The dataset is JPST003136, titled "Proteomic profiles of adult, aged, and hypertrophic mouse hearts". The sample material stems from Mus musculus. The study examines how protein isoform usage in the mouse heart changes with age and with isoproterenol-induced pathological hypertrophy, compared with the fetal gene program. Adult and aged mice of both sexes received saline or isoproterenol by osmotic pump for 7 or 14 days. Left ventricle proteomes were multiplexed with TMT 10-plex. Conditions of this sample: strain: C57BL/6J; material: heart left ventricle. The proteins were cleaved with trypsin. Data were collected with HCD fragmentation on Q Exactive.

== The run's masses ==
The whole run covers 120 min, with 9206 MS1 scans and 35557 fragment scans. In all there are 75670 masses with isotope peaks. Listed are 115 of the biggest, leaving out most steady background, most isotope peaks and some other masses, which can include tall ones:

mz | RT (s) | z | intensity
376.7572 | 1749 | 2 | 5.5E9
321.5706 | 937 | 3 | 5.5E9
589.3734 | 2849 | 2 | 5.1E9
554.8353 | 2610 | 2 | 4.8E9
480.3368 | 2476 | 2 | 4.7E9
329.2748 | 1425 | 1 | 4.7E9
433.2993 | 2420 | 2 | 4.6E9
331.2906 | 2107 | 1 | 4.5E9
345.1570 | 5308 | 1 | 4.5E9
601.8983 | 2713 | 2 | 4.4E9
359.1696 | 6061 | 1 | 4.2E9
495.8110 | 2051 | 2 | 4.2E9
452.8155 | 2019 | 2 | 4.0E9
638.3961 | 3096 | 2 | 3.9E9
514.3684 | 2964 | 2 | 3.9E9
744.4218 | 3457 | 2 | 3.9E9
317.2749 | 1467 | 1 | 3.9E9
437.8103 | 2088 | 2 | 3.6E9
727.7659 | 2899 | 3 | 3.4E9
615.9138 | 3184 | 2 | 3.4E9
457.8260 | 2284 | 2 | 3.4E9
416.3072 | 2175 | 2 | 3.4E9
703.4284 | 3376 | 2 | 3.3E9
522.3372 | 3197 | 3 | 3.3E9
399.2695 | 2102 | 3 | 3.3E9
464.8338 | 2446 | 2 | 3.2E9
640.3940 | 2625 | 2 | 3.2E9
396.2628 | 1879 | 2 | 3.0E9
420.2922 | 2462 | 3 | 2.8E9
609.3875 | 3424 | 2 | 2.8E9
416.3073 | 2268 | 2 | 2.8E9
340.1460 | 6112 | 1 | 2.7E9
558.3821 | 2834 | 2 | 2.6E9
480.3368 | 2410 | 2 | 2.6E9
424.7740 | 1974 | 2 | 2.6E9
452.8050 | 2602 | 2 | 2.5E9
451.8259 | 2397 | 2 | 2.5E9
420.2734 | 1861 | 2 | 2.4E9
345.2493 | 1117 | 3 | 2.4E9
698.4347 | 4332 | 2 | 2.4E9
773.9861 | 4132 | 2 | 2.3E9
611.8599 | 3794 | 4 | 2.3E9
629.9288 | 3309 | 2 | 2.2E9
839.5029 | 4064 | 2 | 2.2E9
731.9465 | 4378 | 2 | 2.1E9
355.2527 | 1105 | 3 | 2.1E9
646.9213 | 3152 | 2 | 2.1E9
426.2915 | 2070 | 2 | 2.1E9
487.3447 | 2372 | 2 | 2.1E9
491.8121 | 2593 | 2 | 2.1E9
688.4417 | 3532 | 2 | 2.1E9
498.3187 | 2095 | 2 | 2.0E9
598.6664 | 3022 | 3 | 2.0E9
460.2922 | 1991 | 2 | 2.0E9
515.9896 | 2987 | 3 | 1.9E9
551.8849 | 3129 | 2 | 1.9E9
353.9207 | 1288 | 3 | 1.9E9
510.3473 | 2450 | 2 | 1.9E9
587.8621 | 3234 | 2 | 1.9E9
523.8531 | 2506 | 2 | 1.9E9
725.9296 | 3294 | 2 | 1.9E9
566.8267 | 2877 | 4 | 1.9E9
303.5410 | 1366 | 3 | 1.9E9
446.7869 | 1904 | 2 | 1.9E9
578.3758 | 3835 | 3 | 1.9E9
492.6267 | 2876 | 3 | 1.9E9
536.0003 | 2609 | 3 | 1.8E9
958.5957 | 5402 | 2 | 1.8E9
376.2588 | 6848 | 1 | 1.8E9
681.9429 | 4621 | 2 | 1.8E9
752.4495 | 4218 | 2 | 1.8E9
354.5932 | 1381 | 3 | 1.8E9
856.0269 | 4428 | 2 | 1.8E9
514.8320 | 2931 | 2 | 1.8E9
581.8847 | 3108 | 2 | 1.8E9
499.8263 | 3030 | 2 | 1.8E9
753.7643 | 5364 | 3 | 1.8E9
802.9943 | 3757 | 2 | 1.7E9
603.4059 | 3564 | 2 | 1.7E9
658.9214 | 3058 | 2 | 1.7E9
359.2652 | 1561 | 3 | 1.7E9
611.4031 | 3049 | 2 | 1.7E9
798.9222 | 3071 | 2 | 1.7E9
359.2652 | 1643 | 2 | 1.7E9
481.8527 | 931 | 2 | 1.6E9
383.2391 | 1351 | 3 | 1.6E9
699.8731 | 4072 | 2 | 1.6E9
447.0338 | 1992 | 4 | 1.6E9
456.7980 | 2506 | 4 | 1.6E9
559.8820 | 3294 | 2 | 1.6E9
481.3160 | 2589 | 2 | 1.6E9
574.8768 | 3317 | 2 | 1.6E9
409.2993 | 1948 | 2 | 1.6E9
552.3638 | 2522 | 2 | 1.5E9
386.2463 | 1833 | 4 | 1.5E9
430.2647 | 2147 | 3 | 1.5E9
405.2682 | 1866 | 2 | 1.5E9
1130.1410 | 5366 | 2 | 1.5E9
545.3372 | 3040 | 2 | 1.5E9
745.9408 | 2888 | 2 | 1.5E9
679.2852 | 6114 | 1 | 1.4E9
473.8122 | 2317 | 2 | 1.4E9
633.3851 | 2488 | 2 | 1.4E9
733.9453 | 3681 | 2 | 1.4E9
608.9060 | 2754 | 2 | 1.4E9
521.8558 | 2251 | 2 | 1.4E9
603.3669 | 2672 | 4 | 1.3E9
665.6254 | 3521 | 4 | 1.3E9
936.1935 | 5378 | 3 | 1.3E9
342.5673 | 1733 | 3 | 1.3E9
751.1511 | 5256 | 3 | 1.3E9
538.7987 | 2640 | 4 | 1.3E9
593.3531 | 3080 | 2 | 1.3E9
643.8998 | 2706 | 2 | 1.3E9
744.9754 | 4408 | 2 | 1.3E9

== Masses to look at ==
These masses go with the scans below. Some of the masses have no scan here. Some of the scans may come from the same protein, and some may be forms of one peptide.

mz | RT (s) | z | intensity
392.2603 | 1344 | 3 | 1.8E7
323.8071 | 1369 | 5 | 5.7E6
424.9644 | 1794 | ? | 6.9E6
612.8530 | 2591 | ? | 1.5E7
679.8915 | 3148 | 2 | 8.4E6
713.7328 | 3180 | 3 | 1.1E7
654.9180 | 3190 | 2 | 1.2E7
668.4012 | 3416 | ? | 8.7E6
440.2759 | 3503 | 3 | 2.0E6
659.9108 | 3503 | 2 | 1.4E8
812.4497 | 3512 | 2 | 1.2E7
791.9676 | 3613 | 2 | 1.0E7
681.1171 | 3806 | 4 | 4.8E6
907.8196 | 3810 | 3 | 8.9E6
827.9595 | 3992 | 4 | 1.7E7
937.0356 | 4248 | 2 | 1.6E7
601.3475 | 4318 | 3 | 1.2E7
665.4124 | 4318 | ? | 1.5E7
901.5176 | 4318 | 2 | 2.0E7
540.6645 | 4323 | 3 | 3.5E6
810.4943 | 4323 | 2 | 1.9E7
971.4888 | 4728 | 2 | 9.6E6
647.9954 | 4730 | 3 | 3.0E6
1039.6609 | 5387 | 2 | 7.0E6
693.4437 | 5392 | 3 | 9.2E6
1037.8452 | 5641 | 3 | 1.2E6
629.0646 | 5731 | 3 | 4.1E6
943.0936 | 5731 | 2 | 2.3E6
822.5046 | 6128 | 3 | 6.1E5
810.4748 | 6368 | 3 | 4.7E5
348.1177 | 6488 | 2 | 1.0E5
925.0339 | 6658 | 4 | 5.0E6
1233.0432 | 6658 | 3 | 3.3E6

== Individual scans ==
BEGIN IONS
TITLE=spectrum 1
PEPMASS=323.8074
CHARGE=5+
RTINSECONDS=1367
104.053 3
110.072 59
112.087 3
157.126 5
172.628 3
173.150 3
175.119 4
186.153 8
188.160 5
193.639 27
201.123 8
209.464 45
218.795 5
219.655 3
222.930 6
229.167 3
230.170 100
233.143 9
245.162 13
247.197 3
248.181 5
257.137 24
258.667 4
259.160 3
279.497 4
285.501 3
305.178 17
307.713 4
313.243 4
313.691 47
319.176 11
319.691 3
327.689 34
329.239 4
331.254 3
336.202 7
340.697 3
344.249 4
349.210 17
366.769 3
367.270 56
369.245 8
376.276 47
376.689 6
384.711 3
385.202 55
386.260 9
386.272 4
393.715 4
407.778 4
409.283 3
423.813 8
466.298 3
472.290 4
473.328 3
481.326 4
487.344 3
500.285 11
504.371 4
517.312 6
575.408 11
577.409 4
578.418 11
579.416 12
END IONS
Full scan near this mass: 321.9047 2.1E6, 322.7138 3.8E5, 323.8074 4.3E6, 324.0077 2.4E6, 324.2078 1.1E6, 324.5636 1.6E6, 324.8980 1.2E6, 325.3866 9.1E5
Assignments: immonium M = 104.053; immonium H = 110.072; immonium R-NH3 = 112.087; b1++ = 193.639; b3+++ = 218.795; cleaved tag = 230.170; b4+++ = 257.137; b2++ = 259.160; b3-NH3++ = 319.176; b3++ = 327.689; y2++ = 367.270; y1 = 376.276; b4-NH3++ = 376.689; b4++ = 385.202; b1 = 386.272; y3++ = 423.813; y4++ = 481.326; b2-NH3 = 500.285; b2 = 517.312
Candidate peptides:
1) (+229.16)-RMHDIK(+229.16)K(+229.16)	0.99

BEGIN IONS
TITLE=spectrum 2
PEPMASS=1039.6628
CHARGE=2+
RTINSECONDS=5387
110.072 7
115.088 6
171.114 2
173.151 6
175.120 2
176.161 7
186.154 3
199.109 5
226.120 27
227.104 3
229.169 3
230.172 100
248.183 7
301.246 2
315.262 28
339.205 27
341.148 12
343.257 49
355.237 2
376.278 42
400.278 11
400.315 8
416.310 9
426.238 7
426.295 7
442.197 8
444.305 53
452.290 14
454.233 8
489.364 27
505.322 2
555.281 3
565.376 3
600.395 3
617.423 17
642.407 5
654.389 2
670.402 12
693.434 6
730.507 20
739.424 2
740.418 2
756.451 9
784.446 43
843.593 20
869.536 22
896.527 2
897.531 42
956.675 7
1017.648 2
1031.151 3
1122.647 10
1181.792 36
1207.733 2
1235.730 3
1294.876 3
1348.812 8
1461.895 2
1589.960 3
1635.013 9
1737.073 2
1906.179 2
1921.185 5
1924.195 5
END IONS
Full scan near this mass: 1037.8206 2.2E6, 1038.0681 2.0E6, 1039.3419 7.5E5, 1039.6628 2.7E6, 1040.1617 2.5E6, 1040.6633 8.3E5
Assignments: int TP-CO = 171.114; int TP = 199.109; int PQ = 226.120; int PE = 227.104; cleaved tag = 230.172; a1 = 315.262; int LPQ = 339.205; int PEN = 341.148; b1 = 343.257; int QIL = 355.237; y1 = 376.278; a2 = 416.310; b2-H2O = 426.295; int TPEN = 442.197; b2 = 444.305; int LPQI = 452.290; int PENL = 454.233; y2 = 489.364; int PQILL = 565.376; y3-NH3 = 600.395; y3 = 617.423; a4 = 642.407; b4 = 670.402; int PQILLQ = 693.434; y4 = 730.507; a5 = 756.451; b5 = 784.446; y5 = 843.593; a6 = 869.536; b6 = 897.531; y6 = 956.675; prec-NH3++ = 1031.151; b8 = 1122.647; y8 = 1181.792; a9 = 1207.733; b9 = 1235.730; y9 = 1294.876; b10 = 1348.812; b11 = 1461.895; b12 = 1589.960; y12 = 1635.013
Candidate peptides:
1) (+229.16)-ITPENLPQILLQLK(+229.16)	0.90

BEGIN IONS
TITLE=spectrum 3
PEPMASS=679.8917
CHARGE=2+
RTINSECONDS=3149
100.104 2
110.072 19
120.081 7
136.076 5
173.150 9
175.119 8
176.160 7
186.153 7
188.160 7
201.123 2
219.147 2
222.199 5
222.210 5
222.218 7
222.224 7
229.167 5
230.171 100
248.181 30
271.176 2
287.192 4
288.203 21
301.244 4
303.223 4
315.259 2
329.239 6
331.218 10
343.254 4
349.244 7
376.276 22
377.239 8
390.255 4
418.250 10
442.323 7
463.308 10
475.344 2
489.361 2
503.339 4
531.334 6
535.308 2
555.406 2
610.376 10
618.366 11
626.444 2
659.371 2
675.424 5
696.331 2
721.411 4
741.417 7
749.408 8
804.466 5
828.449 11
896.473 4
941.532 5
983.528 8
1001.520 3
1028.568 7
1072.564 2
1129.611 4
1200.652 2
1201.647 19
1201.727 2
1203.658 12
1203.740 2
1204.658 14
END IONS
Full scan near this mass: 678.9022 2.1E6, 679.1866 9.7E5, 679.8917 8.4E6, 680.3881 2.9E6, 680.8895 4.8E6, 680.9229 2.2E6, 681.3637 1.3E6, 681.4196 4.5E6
Assignments: immonium F = 120.081; cleaved tag = 230.171; a1 = 303.223; b1 = 331.218; y1 = 376.276; a2 = 390.255; b2 = 418.250; y2 = 463.308; a3 = 503.339; b3 = 531.334; y3 = 610.376; b4 = 618.366; a5 = 721.411; y4 = 741.417; b5 = 749.408; y5 = 828.449; b6 = 896.473; y6 = 941.532; y7 = 1028.568
Candidate peptides:
1) (+229.16)-TSLSMFSK(+229.16)	0.99

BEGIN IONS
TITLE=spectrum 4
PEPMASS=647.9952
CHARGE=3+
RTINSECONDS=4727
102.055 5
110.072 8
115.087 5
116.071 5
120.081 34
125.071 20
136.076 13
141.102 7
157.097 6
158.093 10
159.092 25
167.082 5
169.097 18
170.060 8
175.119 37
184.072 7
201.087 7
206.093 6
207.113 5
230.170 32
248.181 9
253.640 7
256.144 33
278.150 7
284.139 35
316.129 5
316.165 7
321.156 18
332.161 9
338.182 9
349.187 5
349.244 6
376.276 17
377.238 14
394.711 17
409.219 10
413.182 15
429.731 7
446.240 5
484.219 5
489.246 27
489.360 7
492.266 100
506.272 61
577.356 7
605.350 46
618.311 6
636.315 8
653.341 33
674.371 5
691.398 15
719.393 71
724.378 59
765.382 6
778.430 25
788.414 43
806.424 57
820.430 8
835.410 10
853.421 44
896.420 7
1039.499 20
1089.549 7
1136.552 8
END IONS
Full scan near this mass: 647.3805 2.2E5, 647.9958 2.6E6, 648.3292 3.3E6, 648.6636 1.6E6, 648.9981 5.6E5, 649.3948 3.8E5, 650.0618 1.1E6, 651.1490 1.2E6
Assignments: immonium E = 102.055; immonium F = 120.081; immonium Y = 136.076; int PA-CO = 141.102; y1-NH3 = 158.093; immonium W = 159.092; int PA = 169.097; y1 = 175.119; int EA = 201.087; cleaved tag = 230.170; y4++ = 253.640; int PW-CO = 256.144; int PW = 284.139; int WE = 316.129; int AFP = 316.165; y2-NH3 = 321.156; int PAY = 332.161; y2 = 338.182; a1 = 349.244; b1 = 377.238; y3 = 409.219; int PWE = 413.182; int PWEA = 484.219; y4-NH3 = 489.246; b2 = 492.266; y4 = 506.272; a3 = 577.356; b3 = 605.350; y5-NH3 = 636.315; y5 = 653.341; a4 = 691.398; b4 = 719.393; y6 = 724.378; a5 = 778.430; b5-H2O = 788.414; b5 = 806.424; y7-H2O = 835.410; y7 = 853.421; y8 = 1039.499; b7 = 1089.549; y9 = 1136.552
Candidate peptides:
1) (+229.16)-FDLNSPWEAFPAYR	0.99

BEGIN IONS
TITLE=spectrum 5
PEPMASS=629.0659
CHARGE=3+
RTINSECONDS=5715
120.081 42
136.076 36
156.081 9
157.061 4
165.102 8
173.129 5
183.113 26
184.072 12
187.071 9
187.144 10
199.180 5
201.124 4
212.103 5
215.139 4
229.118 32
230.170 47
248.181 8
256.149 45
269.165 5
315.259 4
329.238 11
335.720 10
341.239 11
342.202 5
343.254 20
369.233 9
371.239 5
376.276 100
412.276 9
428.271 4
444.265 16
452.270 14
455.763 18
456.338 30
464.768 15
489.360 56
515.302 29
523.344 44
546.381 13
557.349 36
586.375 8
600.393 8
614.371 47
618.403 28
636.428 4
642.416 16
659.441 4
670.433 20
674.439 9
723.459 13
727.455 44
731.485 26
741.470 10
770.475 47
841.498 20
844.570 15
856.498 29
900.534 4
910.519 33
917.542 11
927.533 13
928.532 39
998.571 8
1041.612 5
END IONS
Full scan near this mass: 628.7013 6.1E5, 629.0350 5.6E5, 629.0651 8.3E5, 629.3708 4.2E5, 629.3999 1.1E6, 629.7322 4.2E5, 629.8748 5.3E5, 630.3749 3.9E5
Assignments: int SI-CO = 173.129; int SI-H2O = 183.113; int GE = 187.071; int SI = 201.124; int EV = 229.118; cleaved tag = 230.170; b1 = 329.238; int EVL = 342.202; y1 = 376.276; y2 = 489.360; b3 = 515.302; a4 = 586.375; y3-H2O = 600.393; b4 = 614.371; y3 = 618.403; b5 = 727.455; y4 = 731.485; b6 = 841.498; y5 = 844.570; a7 = 900.534; b7-H2O = 910.519; b7 = 928.532; b8 = 1041.612
Candidate peptides:
1) (+229.16)-VGEVLNSILLELK(+229.16)	0.99
Probably co-isolated: (+229.16)-VDIIADAAYSIFK(+229.16) (3+), giving b2 = 444.265; y2 = 523.344; b3 = 557.349; y3 = 636.428; b4 = 670.433; y4 = 723.459; b5 = 741.470; b6 = 856.498; b7 = 927.533; b8 = 998.571

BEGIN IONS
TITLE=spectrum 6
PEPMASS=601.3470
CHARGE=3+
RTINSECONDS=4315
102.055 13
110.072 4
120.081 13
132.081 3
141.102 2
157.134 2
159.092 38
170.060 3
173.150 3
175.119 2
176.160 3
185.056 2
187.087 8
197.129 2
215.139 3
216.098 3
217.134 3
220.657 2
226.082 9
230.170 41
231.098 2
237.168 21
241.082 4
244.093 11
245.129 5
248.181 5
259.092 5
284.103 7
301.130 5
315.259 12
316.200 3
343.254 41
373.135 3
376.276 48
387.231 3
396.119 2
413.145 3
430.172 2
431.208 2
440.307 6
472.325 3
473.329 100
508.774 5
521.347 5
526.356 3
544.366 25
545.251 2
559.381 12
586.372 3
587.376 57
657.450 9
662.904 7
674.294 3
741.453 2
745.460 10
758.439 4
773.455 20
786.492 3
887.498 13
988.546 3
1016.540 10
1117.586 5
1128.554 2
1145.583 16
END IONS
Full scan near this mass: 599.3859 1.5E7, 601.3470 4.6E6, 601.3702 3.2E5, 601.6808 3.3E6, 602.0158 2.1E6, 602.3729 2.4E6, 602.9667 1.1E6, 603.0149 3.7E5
Assignments: immonium E = 102.055; immonium F = 120.081; immonium W = 159.092; int NE-CO = 216.098; int PF-CO = 217.134; int NE-H2O = 226.082; cleaved tag = 230.170; int EE-CO = 231.098; y2++ = 237.168; int EE-H2O = 241.082; int NE = 244.093; int PF = 245.129; int EE = 259.092; int WN = 301.130; a1 = 315.259; b1 = 343.254; int NEE = 373.135; y1 = 376.276; int WNE = 430.172; int PFW = 431.208; b2 = 440.307; y2 = 473.329; y3-H2O = 526.356; y3 = 544.366; int PFWN = 545.251; a3 = 559.381; b3 = 587.376; y4 = 657.450; int PFWNE = 674.294; a4 = 745.460; b4 = 773.455; y5 = 786.492; b5 = 887.498; a6 = 988.546; b6 = 1016.540; a7 = 1117.586; b7-NH3 = 1128.554; b7 = 1145.583
Candidate peptides:
1) (+229.16)-LPFWNEEIAPK(+229.16)	0.99

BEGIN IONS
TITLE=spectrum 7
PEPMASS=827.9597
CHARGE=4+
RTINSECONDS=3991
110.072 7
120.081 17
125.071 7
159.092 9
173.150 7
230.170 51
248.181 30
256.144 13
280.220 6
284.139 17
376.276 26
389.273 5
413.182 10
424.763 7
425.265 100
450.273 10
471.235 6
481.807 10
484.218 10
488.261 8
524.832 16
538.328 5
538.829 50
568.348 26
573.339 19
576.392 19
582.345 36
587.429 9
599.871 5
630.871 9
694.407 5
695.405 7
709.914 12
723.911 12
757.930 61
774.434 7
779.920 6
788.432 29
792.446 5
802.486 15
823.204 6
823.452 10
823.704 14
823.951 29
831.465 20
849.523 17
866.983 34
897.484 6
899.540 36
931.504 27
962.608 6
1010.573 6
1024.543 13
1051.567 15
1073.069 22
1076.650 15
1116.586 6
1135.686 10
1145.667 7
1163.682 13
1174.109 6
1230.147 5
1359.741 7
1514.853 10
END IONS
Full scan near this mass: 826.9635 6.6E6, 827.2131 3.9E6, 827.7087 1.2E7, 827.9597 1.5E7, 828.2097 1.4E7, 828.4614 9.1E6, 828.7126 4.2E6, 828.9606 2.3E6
Assignments: immonium F = 120.081; immonium W = 159.092; cleaved tag = 230.170; int PW-CO = 256.144; int PW = 284.139; y1 = 376.276; int PWE = 413.182; b3++ = 425.265; y6++ = 450.273; b4++ = 481.807; int PWEA = 484.218; int PAYR = 488.261; b5++ = 538.829; b6-H2O++ = 573.339; y3 = 576.392; b6++ = 582.345; b1 = 587.429; b7++ = 630.871; b8++ = 723.911; y11++ = 757.930; b9-NH3++ = 779.920; b9++ = 788.432; y5 = 802.486; prec-H2O++++ = 823.204; prec-NH3++++ = 823.452; prec-NH3++++ isotope = 823.704; b10++ = 823.951; y12++ = 831.465; b3 = 849.523; y13++ = 866.983; b11++ = 897.484; y6 = 899.540; y14++ = 931.504; b4 = 962.608; y7-NH3 = 1010.573; y15++ = 1024.543; y16++ = 1073.069; b5 = 1076.650; y17++ = 1116.586; a6 = 1135.686; b6-H2O = 1145.667; b6 = 1163.682; y19++ = 1230.147; y11 = 1514.853
Candidate peptides:
1) (+229.16)-K(+229.16)FDLNSPWEAFPAYRQPPESLK(+229.16) via the M+1 peak	0.99

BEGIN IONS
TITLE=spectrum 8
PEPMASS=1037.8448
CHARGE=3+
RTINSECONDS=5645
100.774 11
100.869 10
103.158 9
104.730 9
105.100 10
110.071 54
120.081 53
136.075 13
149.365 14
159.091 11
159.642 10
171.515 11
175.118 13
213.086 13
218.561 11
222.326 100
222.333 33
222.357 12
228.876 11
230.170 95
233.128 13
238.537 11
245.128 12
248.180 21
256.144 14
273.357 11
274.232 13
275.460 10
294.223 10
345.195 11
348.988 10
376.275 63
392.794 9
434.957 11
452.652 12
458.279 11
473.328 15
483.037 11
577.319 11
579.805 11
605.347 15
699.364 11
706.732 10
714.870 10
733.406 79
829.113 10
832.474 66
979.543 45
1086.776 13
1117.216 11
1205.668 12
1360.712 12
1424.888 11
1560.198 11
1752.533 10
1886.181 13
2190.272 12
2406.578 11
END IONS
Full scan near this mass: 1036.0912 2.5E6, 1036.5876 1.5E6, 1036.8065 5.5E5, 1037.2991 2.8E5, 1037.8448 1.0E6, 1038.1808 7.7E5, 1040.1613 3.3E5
Assignments: immonium F = 120.081; immonium Y = 136.075; immonium W = 159.091; y1 = 175.118; cleaved tag = 230.170; b1 = 345.195; b2 = 458.279; b3 = 605.347; b4 = 733.406; b5 = 832.474; b6 = 979.543
Candidate peptides:
1) (+229.16)-DLFQVFPYIPWGPDVNNTVC(+57.02)TNER via the M+1 peak	0.55
2) (+229.16)-DLFQVFPYIPWGPDVNN(+0.98)TVC(+57.02)TNER	0.20
3) (+229.16)-DLFQVFPYIPWGPDVN(+0.98)NTVC(+57.02)TNER	0.10
4) other	0.15

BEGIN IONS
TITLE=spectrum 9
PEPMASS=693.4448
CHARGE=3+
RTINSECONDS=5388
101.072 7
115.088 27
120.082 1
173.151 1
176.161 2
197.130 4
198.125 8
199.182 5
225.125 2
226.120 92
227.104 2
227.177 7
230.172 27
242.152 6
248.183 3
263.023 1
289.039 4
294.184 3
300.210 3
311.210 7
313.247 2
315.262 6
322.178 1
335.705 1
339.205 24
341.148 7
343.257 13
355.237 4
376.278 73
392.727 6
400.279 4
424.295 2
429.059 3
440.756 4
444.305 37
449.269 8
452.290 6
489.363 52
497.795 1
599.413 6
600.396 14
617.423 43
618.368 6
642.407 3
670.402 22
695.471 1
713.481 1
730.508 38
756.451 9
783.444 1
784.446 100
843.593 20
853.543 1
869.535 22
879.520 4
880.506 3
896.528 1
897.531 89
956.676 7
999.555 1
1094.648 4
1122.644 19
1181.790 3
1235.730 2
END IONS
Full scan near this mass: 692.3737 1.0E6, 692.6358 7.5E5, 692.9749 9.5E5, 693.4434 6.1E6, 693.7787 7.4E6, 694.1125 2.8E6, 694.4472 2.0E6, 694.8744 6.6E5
The same neutral mass as scan 2, in a different charge state and at about the same time. The peaks in common include that scan's b9, y1, y2, y3, y4, y5, y6 and y8.
Assignments: immonium Q = 101.072; int PQ-CO = 198.125; int IL-CO = 199.182; int PQ = 226.120; int PE = 227.104; int IL = 227.177; cleaved tag = 230.172; int QI = 242.152; a1 = 315.262; int LPQ = 339.205; int PEN = 341.148; b1 = 343.257; int QIL = 355.237; y1 = 376.278; b2 = 444.305; int LPQI = 452.290; y2 = 489.363; y3-H2O = 599.413; y3-NH3 = 600.396; y3 = 617.423; a4 = 642.407; b4 = 670.402; y4-NH3 = 713.481; y4 = 730.508; a5 = 756.451; b5 = 784.446; y5 = 843.593; a6 = 869.535; b6-H2O = 879.520; b6-NH3 = 880.506; b6 = 897.531; y6 = 956.676; a8 = 1094.648; b8 = 1122.644; y8 = 1181.790; b9 = 1235.730
Candidate peptides:
1) (+229.16)-ITPENLPQILLQLK(+229.16)	0.90

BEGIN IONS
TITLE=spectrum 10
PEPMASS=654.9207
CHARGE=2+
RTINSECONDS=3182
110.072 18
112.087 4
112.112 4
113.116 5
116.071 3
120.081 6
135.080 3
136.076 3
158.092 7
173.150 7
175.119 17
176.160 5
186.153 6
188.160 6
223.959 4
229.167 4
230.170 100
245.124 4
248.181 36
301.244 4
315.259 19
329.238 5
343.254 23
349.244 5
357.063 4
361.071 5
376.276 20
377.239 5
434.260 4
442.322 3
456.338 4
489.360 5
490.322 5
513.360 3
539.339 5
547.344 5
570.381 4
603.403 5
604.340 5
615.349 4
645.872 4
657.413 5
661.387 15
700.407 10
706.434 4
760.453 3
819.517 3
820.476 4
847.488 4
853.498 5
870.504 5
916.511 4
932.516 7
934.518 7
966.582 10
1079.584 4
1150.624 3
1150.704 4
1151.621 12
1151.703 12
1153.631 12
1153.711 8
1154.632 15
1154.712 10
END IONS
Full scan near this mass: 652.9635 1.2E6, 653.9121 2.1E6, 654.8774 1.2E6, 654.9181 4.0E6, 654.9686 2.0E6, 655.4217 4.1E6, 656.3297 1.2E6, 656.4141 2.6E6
Assignments: immonium Y = 136.076; cleaved tag = 230.170; a1 = 301.244; b1 = 329.238; y1 = 376.276; y5++ = 434.260; b2 = 442.322; y2 = 489.360; b3 = 570.381; b4 = 657.413; b5 = 820.476
Candidate peptides:
1) (+229.16)-VLQSYLK(+229.16)	0.90
Probably co-isolated: (+229.16)-FGLNVSSISR (2+), giving y1 = 175.119; b3 = 547.344; b4 = 661.387; b5 = 760.453; b6 = 847.488; y9 = 932.516; b7 = 934.518

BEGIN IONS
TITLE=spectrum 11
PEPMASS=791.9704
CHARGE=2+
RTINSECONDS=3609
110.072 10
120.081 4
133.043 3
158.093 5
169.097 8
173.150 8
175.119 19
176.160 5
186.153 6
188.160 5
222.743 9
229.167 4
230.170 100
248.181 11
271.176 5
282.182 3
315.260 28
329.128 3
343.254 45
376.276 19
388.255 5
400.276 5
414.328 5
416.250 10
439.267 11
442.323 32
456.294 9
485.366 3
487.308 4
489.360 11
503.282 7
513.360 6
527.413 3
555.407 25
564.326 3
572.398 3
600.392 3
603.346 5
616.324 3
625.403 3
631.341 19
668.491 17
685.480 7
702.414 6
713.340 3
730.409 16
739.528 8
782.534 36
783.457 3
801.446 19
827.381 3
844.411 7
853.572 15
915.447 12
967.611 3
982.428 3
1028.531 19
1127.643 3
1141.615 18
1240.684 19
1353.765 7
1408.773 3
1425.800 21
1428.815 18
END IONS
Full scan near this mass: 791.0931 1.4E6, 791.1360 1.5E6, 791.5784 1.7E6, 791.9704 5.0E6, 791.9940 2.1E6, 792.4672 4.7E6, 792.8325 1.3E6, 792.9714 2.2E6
Assignments: immonium C(cam) = 133.043; y1-NH3 = 158.093; int PA = 169.097; y1 = 175.119; cleaved tag = 230.170; y2-NH3 = 271.176; int PAL = 282.182; a1 = 315.260; int C(+57.02)PA = 329.128; b1 = 343.254; a2 = 414.328; y4-NH3 = 439.267; b2 = 442.323; y4 = 456.294; a3 = 527.413; b3 = 555.407; y5 = 616.324; b4 = 668.491; y6-NH3 = 713.340; b5 = 739.528; prec-NH3++ = 783.457; y7-NH3 = 827.381; y7 = 844.411; b6 = 853.572; y8 = 915.447; b7 = 967.611; y9 = 1028.531; b8 = 1127.643; y10 = 1141.615; y11 = 1240.684
Candidate peptides:
1) (+229.16)-LVILANNC(+57.02)PALR	0.99
Probably co-isolated: (+229.16)-WSQVAPPVLK(+229.16) (2+), giving y1 = 376.276; y2 = 489.360; b2 = 503.282; b3 = 631.341; y4 = 685.480; b4 = 730.409; y5 = 782.534; b5 = 801.446

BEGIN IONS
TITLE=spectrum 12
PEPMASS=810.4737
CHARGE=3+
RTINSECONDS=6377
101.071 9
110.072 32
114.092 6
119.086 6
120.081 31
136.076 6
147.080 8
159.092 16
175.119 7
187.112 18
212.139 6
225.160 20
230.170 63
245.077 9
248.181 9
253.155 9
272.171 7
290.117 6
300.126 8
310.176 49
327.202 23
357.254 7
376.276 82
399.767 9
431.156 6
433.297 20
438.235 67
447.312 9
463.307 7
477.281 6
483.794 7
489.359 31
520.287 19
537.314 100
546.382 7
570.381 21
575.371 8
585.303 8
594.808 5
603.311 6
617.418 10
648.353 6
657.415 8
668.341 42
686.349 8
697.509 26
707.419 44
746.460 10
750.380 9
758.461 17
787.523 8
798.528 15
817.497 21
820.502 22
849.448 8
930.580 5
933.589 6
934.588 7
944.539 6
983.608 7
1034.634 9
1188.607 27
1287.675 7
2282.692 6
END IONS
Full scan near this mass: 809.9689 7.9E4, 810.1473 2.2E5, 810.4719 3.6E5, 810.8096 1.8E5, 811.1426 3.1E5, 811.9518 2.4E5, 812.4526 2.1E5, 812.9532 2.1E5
Assignments: immonium Q = 101.071; immonium W = 159.092; cleaved tag = 230.170; y1 = 376.276; int WDE = 431.156; y2 = 489.359; b3 = 570.381; y3 = 617.418; b4 = 657.415; y4 = 746.460; b5 = 758.461; y5 = 817.497; y6 = 930.580; b6 = 944.539; b8 = 1188.607; b9 = 1287.675
Candidate peptides:
1) (+229.16)-NLLSTWDEVVLIAEQLK(+229.16)	0.99

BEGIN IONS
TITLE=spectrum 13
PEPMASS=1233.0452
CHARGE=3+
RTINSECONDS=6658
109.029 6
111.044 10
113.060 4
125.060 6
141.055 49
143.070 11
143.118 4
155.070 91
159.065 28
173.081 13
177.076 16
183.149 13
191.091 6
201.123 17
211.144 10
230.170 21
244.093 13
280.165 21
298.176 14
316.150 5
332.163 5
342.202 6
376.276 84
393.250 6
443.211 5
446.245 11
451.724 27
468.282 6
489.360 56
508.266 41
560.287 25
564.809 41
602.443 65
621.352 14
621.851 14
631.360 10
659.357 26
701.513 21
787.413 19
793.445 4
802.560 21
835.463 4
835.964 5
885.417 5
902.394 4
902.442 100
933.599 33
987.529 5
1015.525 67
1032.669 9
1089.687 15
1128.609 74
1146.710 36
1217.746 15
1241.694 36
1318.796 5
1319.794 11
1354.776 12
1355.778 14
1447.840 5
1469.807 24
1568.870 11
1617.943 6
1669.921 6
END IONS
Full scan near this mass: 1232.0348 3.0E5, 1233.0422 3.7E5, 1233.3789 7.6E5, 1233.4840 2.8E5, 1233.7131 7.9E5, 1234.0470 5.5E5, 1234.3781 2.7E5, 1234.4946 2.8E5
Assignments: int PL-CO = 183.149; int VT = 201.123; int PL = 211.144; cleaved tag = 230.170; int EN = 244.093; int VTP-H2O = 280.165; int VTP = 298.176; int DVT = 316.150; int VMT = 332.163; int DLL = 342.202; y1 = 376.276; b2 = 446.245; int PLSLG = 468.282; y2 = 489.360; b3 = 560.287; y3 = 602.443; a4 = 631.360; b4 = 659.357; y4 = 701.513; b5 = 787.413; y5 = 802.560; b6-NH3 = 885.417; b6 = 902.442; y6 = 933.599; a7 = 987.529; b7 = 1015.525; y7 = 1032.669; y8 = 1089.687; b8 = 1128.609; y9 = 1146.710; y10 = 1217.746; b9 = 1241.694; y11 = 1318.796; b10 = 1354.776; b10 isotope = 1355.778; y12 = 1447.840; b11 = 1469.807; b12 = 1568.870; y14 = 1617.943; b13 = 1669.921
Candidate peptides:
1) (+229.16)-SENVQDLLLLDVTPLSLGIETAGGVMTVLIK(+229.16)	0.99

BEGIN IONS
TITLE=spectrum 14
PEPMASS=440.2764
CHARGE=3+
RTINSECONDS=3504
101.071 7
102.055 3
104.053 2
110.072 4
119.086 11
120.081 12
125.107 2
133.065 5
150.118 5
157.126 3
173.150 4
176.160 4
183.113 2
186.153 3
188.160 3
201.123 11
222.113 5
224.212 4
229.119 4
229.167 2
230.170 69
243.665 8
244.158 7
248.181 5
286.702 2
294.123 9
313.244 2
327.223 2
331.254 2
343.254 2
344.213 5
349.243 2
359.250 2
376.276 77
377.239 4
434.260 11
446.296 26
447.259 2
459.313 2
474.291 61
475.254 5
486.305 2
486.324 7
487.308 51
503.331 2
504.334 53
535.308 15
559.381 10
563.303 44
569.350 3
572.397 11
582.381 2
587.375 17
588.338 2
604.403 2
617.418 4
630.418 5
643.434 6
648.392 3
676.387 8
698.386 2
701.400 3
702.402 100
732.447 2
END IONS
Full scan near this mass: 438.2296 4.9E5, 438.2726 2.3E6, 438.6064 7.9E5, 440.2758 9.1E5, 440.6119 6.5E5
Assignments: immonium Q = 101.071; immonium F = 120.081; int LD-CO = 201.123; int LD = 229.119; cleaved tag = 230.170; y2-NH3++ = 244.158; b1 = 327.223; y1-NH3 = 359.250; y1 = 376.276; a2 = 446.296; b2 = 474.291; y2-H2O = 486.324; y2-NH3 = 487.308; y2 = 504.334; a3 = 559.381; b3 = 587.375; y3 = 617.418; b4 = 702.402; y4 = 732.447
Candidate peptides:
1) (+229.16)-PFLDIQK(+229.16)	0.98

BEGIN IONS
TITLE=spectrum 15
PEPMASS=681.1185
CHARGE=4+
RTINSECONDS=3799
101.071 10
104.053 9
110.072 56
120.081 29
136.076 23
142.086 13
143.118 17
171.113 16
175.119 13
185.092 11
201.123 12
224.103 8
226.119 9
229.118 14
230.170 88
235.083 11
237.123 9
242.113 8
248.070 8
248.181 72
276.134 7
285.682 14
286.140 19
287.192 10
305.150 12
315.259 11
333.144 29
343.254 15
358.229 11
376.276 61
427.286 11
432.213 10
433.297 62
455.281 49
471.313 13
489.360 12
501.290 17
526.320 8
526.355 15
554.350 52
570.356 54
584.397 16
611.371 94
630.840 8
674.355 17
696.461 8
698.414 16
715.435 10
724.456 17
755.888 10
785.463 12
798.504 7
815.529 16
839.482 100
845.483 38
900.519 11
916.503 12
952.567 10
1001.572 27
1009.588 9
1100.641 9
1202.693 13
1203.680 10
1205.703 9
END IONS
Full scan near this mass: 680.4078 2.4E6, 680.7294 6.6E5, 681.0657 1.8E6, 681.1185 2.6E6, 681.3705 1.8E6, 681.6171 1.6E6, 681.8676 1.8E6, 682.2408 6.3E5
Assignments: immonium Q = 101.071; immonium H = 110.072; immonium F = 120.081; immonium Y = 136.076; int AV-CO = 143.118; int AV = 171.113; int ID-CO = 201.123; int ID = 229.118; cleaved tag = 230.170; int SC(+57.02) = 248.070; int FQ = 276.134; y3++ = 285.682; int GID = 286.140; b1 = 287.192; y1 = 376.276; a3 = 427.286; y2 = 433.297; b3 = 455.281; y7++ = 501.290; a4 = 526.355; b4 = 554.350; y3 = 570.356; b5 = 611.371; y9++ = 630.840; y10++ = 674.355; a6 = 696.461; y4 = 698.414; b6 = 724.456; y11++ = 755.888; b7 = 839.482; y5 = 845.483; b8 = 952.567; y7 = 1001.572; b9 = 1009.588; y8 = 1100.641
Candidate peptides:
1) (+229.16)-GPAVGIDLGTTYSC(+57.02)VGVFQHGK(+229.16)	0.99

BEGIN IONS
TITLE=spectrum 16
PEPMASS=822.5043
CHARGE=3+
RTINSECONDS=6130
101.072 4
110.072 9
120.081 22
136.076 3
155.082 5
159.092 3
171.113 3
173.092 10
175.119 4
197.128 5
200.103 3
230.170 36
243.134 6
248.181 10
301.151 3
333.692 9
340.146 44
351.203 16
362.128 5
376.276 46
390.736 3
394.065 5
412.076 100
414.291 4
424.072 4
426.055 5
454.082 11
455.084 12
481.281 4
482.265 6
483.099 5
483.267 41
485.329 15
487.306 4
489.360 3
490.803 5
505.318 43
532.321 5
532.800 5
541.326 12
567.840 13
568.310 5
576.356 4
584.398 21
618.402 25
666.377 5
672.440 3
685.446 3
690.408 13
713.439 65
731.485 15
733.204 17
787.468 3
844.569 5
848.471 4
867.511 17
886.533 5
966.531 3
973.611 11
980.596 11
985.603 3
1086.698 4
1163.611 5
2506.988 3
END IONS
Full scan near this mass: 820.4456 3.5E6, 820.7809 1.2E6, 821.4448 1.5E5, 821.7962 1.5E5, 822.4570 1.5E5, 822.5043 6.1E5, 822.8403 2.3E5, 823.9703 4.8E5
Assignments: immonium Q = 101.072; cleaved tag = 230.170; int TAQ = 301.151; y1 = 376.276; b2 = 414.291; b3 = 485.329; y6++ = 487.306; y2 = 505.318; int PGLTAQ = 568.310; b4 = 584.398; y3 = 618.402; a5 = 685.446; b5 = 713.439; y4 = 731.485; y5 = 844.569; b7 = 867.511; y6 = 973.611; b8 = 980.596; y7 = 1086.698
Candidate peptides:
1) (+229.16)-ALAVEPGLTAQVLELLLEK(+229.16)	0.99

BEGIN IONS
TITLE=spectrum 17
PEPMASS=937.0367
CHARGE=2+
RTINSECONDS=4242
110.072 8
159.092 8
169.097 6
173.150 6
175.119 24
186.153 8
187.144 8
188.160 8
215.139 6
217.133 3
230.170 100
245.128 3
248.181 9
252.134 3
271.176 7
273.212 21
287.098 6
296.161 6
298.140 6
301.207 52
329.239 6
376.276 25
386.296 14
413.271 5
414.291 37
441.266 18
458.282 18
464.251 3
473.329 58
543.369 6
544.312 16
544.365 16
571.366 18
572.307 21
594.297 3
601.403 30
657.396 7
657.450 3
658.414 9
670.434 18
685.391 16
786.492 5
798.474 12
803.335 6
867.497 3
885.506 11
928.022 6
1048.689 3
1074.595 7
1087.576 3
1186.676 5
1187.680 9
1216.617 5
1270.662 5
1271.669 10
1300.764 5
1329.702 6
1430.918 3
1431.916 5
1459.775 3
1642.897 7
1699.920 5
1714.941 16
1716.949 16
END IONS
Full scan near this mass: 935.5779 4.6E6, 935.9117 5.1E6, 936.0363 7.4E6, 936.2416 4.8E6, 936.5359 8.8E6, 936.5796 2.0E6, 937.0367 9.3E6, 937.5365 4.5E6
Compared with scan 6, the neutral mass is about 71.04 Da heavier. Shared peaks include that scan's y1, y2, y3, y4 and y5. Shifted by that mass: that scan's b1 to 414.291 (b2 here), b3 to 658.414 (b4 here), b6 to 1087.576 (b7 here), b7 to 1216.617 (b8 here).
Assignments: immonium W = 159.092; cleaved tag = 230.170; a1 = 273.212; b1 = 301.207; y1 = 376.276; a2 = 386.296; b2 = 414.291; y2 = 473.329; y3 = 544.365; y4 = 657.450; b4 = 658.414; y5 = 786.492; int PFWNEE = 803.335; prec-H2O++ = 928.022; b7 = 1087.576; b8 = 1216.617; b9 = 1329.702; y10 = 1459.775
Candidate peptides:
1) (+229.16)-ALPFWNEEIAPK(+229.16)	0.99

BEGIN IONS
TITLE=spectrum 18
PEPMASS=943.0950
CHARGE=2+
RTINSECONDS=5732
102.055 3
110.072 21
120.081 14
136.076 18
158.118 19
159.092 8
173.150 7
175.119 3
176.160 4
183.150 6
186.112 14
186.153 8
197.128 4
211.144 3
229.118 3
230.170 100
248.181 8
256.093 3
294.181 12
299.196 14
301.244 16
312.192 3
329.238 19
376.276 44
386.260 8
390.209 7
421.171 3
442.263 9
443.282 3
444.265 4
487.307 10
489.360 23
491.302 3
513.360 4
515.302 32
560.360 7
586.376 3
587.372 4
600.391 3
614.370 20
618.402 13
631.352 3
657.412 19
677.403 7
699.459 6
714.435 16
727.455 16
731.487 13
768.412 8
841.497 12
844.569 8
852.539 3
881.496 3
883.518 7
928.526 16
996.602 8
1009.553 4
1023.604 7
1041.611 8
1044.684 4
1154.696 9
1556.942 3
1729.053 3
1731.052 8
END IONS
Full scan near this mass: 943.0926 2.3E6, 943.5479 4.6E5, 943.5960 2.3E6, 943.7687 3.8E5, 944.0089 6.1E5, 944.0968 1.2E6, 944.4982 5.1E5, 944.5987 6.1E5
The same neutral mass as scan 5, in a different charge state and at about the same time. The peaks in common include that scan's b6, b7, b8, y1, y2, y3, y4 and y5.
Assignments: immonium E = 102.055; int EV = 229.118; cleaved tag = 230.170; a1 = 301.244; b1 = 329.238; y1 = 376.276; b2 = 386.260; a3 = 487.307; y2 = 489.360; b3 = 515.302; a4 = 586.376; y3-H2O = 600.391; b4 = 614.370; y3 = 618.402; a5 = 699.459; b5 = 727.455; y4 = 731.487; b6 = 841.497; y5 = 844.569; b7 = 928.526; b8-H2O = 1023.604; b8 = 1041.611; y7 = 1044.684; b9 = 1154.696; y12 = 1556.942
Candidate peptides:
1) (+229.16)-VGEVLNSILLELK(+229.16)	0.99

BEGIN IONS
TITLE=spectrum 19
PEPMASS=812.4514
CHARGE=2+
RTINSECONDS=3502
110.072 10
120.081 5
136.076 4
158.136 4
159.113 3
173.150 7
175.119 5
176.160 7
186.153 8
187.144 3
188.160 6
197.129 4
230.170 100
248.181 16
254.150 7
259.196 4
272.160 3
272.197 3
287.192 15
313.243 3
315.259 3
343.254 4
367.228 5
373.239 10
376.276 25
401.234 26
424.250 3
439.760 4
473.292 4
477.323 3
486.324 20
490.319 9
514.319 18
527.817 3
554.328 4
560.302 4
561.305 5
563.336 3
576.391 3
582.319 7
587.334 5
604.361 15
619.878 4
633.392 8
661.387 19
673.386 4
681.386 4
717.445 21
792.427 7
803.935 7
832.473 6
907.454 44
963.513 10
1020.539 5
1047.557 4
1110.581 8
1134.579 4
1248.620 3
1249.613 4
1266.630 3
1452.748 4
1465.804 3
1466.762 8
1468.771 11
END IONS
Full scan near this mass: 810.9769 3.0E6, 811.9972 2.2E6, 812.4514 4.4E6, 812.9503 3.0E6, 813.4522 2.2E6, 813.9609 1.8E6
Assignments: immonium F = 120.081; cleaved tag = 230.170; a1 = 259.196; b1 = 287.192; a2 = 373.239; y1 = 376.276; b2 = 401.234; y2-NH3 = 473.292; a3 = 486.324; y2 = 490.319; b3 = 514.319; y3-NH3 = 587.334; y3 = 604.361; a4 = 633.392; b4 = 661.387; y4 = 717.445; b5 = 792.427; prec-NH3++ = 803.935; y5 = 832.473; b6 = 907.454; y6 = 963.513; b7 = 1020.539; y7 = 1110.581; b8 = 1134.579; b9 = 1248.620
Candidate peptides:
1) (+229.16)-GNLFMDINNK(+229.16)	0.99

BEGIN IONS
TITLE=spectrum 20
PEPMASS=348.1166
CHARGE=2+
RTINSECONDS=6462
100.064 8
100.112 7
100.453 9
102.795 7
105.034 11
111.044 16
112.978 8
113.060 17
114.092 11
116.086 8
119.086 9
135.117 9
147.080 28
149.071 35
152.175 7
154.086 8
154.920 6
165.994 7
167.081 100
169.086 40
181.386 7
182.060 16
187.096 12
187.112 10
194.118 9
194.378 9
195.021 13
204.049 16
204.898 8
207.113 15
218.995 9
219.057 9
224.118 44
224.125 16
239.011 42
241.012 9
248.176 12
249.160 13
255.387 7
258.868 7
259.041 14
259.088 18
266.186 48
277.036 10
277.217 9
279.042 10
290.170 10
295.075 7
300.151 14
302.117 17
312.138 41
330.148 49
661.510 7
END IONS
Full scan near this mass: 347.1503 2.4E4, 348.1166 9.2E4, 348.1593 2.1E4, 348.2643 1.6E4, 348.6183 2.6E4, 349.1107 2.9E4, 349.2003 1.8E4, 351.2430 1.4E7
Assignments: -
Candidate peptides: unknown

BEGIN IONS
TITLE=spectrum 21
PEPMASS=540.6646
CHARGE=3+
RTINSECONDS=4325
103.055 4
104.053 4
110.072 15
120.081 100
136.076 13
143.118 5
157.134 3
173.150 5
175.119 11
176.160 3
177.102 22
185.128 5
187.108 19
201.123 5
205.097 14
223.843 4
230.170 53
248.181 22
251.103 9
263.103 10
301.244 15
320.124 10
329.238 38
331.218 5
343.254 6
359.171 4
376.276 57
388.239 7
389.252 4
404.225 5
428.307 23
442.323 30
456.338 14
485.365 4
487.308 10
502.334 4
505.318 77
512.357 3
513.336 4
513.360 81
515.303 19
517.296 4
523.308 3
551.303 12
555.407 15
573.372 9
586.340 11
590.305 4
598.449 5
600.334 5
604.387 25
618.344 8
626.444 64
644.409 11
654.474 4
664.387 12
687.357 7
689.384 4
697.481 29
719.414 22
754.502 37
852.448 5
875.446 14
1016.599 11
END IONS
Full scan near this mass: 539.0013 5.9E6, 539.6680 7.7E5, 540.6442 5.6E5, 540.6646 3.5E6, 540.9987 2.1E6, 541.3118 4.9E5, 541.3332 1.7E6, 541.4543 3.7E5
Assignments: immonium F = 120.081; int LA-CO = 157.134; int GF-CO = 177.102; int LA = 185.128; int GF = 205.097; cleaved tag = 230.170; int FD = 263.103; a1 = 301.244; int GFD = 320.124; b1 = 329.238; y1 = 376.276; b2 = 442.323; a3 = 485.365; y2-H2O = 487.308; y2 = 505.318; b3 = 513.360; a4 = 598.449; y3 = 604.387; b4 = 626.444; b5 = 697.481; y4 = 719.414; b6 = 754.502; b8 = 1016.599
Candidate peptides:
1) (+229.16)-VLALAGFDVEK(+229.16)	0.99

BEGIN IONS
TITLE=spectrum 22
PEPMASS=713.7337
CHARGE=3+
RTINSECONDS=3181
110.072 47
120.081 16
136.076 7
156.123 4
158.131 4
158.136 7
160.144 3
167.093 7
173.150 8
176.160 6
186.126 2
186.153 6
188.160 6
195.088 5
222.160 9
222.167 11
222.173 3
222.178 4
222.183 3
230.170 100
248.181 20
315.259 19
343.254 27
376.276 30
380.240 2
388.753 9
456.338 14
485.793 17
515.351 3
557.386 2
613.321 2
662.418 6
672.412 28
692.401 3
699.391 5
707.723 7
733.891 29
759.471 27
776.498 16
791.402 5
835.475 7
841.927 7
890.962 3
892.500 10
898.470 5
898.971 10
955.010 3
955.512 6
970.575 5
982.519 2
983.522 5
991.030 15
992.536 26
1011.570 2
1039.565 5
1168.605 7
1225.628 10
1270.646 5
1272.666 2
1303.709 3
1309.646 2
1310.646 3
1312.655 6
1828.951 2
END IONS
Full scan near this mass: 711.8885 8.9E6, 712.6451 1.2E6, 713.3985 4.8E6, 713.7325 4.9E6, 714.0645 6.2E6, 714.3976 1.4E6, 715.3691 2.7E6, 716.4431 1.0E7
Assignments: immonium H = 110.072; immonium F = 120.081; immonium Y = 136.076; int GH-CO = 167.093; int GH = 195.088; cleaved tag = 230.170; a1 = 315.259; b1 = 343.254; y1 = 376.276; y4-NH3++ = 380.240; y4++ = 388.753; b2 = 456.338; y6++ = 485.793; y2-NH3 = 515.351; b3 = 557.386; y3-NH3 = 662.418; b4 = 672.412; prec-NH3+++ = 707.723; y10++ = 733.891; y4-NH3 = 759.471; y4 = 776.498; y11++ = 791.402; b5 = 835.475; y12++ = 841.927; b6 = 892.500; y13++ = 898.470; y13++ isotope = 898.971; y6 = 970.575; a7 = 1011.570; b7 = 1039.565; b8 = 1168.605; b9 = 1225.628; y9 = 1303.709
Candidate peptides:
1) (+229.16)-ILTDYGFEGHPFRK(+229.16) via the M+1 peak	0.99

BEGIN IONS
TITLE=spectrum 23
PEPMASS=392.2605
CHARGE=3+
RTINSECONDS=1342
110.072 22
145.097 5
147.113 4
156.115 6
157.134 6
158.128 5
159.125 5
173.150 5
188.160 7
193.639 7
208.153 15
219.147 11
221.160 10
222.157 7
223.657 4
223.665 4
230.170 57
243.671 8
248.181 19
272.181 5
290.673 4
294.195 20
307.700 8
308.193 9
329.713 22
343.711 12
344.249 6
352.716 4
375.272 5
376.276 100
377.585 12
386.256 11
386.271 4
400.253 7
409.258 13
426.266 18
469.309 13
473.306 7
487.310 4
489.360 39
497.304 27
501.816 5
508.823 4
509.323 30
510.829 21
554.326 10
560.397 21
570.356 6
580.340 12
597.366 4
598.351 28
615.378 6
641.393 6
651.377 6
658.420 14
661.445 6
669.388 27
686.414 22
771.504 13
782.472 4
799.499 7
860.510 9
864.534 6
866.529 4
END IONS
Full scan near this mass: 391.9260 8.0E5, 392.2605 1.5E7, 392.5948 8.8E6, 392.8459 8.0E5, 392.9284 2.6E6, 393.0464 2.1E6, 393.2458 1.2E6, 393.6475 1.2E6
Assignments: b1++ = 193.639; cleaved tag = 230.170; b4++ = 308.193; b5++ = 343.711; y1 = 376.276; prec-H2O+++ = 386.256; b1 = 386.271; b6++ = 400.253; b2-NH3 = 426.266; y2 = 489.360; b3-NH3 = 497.304; y3 = 560.397; b4-H2O = 597.366; b4-NH3 = 598.351; b4 = 615.378; a5 = 658.420; y4 = 661.445; b5-NH3 = 669.388; b5 = 686.414; a6 = 771.504; b6-NH3 = 782.472; b6 = 799.499
Candidate peptides:
1) (+229.16)-RGATAIK(+229.16)	0.98

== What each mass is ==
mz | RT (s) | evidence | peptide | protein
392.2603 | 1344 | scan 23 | (+229.16)-RGATAIK(+229.16) | Pgam2 (or a close relative)
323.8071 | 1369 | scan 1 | (+229.16)-RMHDIK(+229.16)K(+229.16) | Ndufs5
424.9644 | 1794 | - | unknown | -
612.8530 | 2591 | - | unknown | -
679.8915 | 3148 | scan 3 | (+229.16)-TSLSMFSK(+229.16) | Snx2
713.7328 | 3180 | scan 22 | (+229.16)-ILTDYGFEGHPFRK(+229.16) via the M+1 peak | Ndufs3
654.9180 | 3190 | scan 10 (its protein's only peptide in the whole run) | (+229.16)-VLQSYLK(+229.16) | Dync2h1 (rests on one peptide)
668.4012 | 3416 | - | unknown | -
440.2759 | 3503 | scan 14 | (+229.16)-PFLDIQK(+229.16) | Ndufs5
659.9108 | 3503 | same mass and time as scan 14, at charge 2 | (+229.16)-PFLDIQK(+229.16) | Ndufs5
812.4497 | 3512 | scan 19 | (+229.16)-GNLFMDINNK(+229.16) | Kng1
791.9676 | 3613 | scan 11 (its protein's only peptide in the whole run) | (+229.16)-LVILANNC(+57.02)PALR | Rpl30 (rests on one peptide)
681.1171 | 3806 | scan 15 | (+229.16)-GPAVGIDLGTTYSC(+57.02)VGVFQHGK(+229.16) | Hspa8
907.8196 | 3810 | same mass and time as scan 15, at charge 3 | (+229.16)-GPAVGIDLGTTYSC(+57.02)VGVFQHGK(+229.16) | Hspa8
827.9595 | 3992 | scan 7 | (+229.16)-K(+229.16)FDLNSPWEAFPAYRQPPESLK(+229.16) via the M+1 peak | Ndufs3
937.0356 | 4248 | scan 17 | (+229.16)-ALPFWNEEIAPK(+229.16) | Pgam2
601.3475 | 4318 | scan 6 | (+229.16)-LPFWNEEIAPK(+229.16) | Pgam2
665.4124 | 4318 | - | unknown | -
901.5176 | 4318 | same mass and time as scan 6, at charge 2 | (+229.16)-LPFWNEEIAPK(+229.16) | Pgam2
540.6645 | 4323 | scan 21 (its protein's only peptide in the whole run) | (+229.16)-VLALAGFDVEK(+229.16) | Lzic (rests on one peptide)
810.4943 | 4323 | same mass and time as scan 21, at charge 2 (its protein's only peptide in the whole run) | (+229.16)-VLALAGFDVEK(+229.16) | Lzic (rests on one peptide)
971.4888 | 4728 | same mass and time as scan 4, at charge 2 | (+229.16)-FDLNSPWEAFPAYR | Ndufs3
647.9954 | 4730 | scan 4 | (+229.16)-FDLNSPWEAFPAYR | Ndufs3
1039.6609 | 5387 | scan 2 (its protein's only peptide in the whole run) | (+229.16)-ITPENLPQILLQLK(+229.16) | Matr3 (rests on one peptide)
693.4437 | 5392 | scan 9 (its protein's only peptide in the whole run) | (+229.16)-ITPENLPQILLQLK(+229.16) | Matr3 (rests on one peptide)
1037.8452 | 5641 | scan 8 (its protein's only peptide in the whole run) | (+229.16)-DLFQVFPYIPWGPDVNNTVC(+57.02)TNER via the M+1 peak (uncertain) | Rhot1 (rests on one peptide)
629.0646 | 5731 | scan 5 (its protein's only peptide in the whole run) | (+229.16)-VGEVLNSILLELK(+229.16) | Agt (rests on one peptide)
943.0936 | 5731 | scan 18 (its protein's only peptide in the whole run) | (+229.16)-VGEVLNSILLELK(+229.16) | Agt (rests on one peptide)
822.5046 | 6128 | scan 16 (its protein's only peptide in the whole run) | (+229.16)-ALAVEPGLTAQVLELLLEK(+229.16) | Mroh1 (rests on one peptide)
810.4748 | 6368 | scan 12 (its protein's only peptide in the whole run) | (+229.16)-NLLSTWDEVVLIAEQLK(+229.16) | Tbce (rests on one peptide)
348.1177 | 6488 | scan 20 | unknown | -
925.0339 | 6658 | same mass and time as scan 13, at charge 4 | (+229.16)-SENVQDLLLLDVTPLSLGIETAGGVMTVLIK(+229.16) | Hspa8
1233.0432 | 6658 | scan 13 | (+229.16)-SENVQDLLLLDVTPLSLGIETAGGVMTVLIK(+229.16) | Hspa8

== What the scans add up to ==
- Scans 1 and 14: 2 peptides of NADH dehydrogenase [ubiquinone] iron-sulfur protein 5 (Ndufs5, Q99LY9). These scans cover residues 2-8 and 75-81 of its 106 residues.
- Scans 4, 7 and 22: 3 peptides of NADH dehydrogenase [ubiquinone] iron-sulfur protein 3, mitochondrial (Ndufs3, Q9DCT2). These scans cover residues 186-199 and 231-252 of its 263 residues.
- Scans 6, 17 and 23: 3 peptides of Phosphoglycerate mutase 2 (Pgam2, O70250). These scans cover residues 40-46 and 163-174 of its 253 residues. 1 of the peptides could also come from a close relative.
- Scans 13 and 15: 2 peptides of Heat shock cognate 71 kDa protein (Hspa8, P63017). These scans cover residues 4-25 and 385-415 of its 646 residues.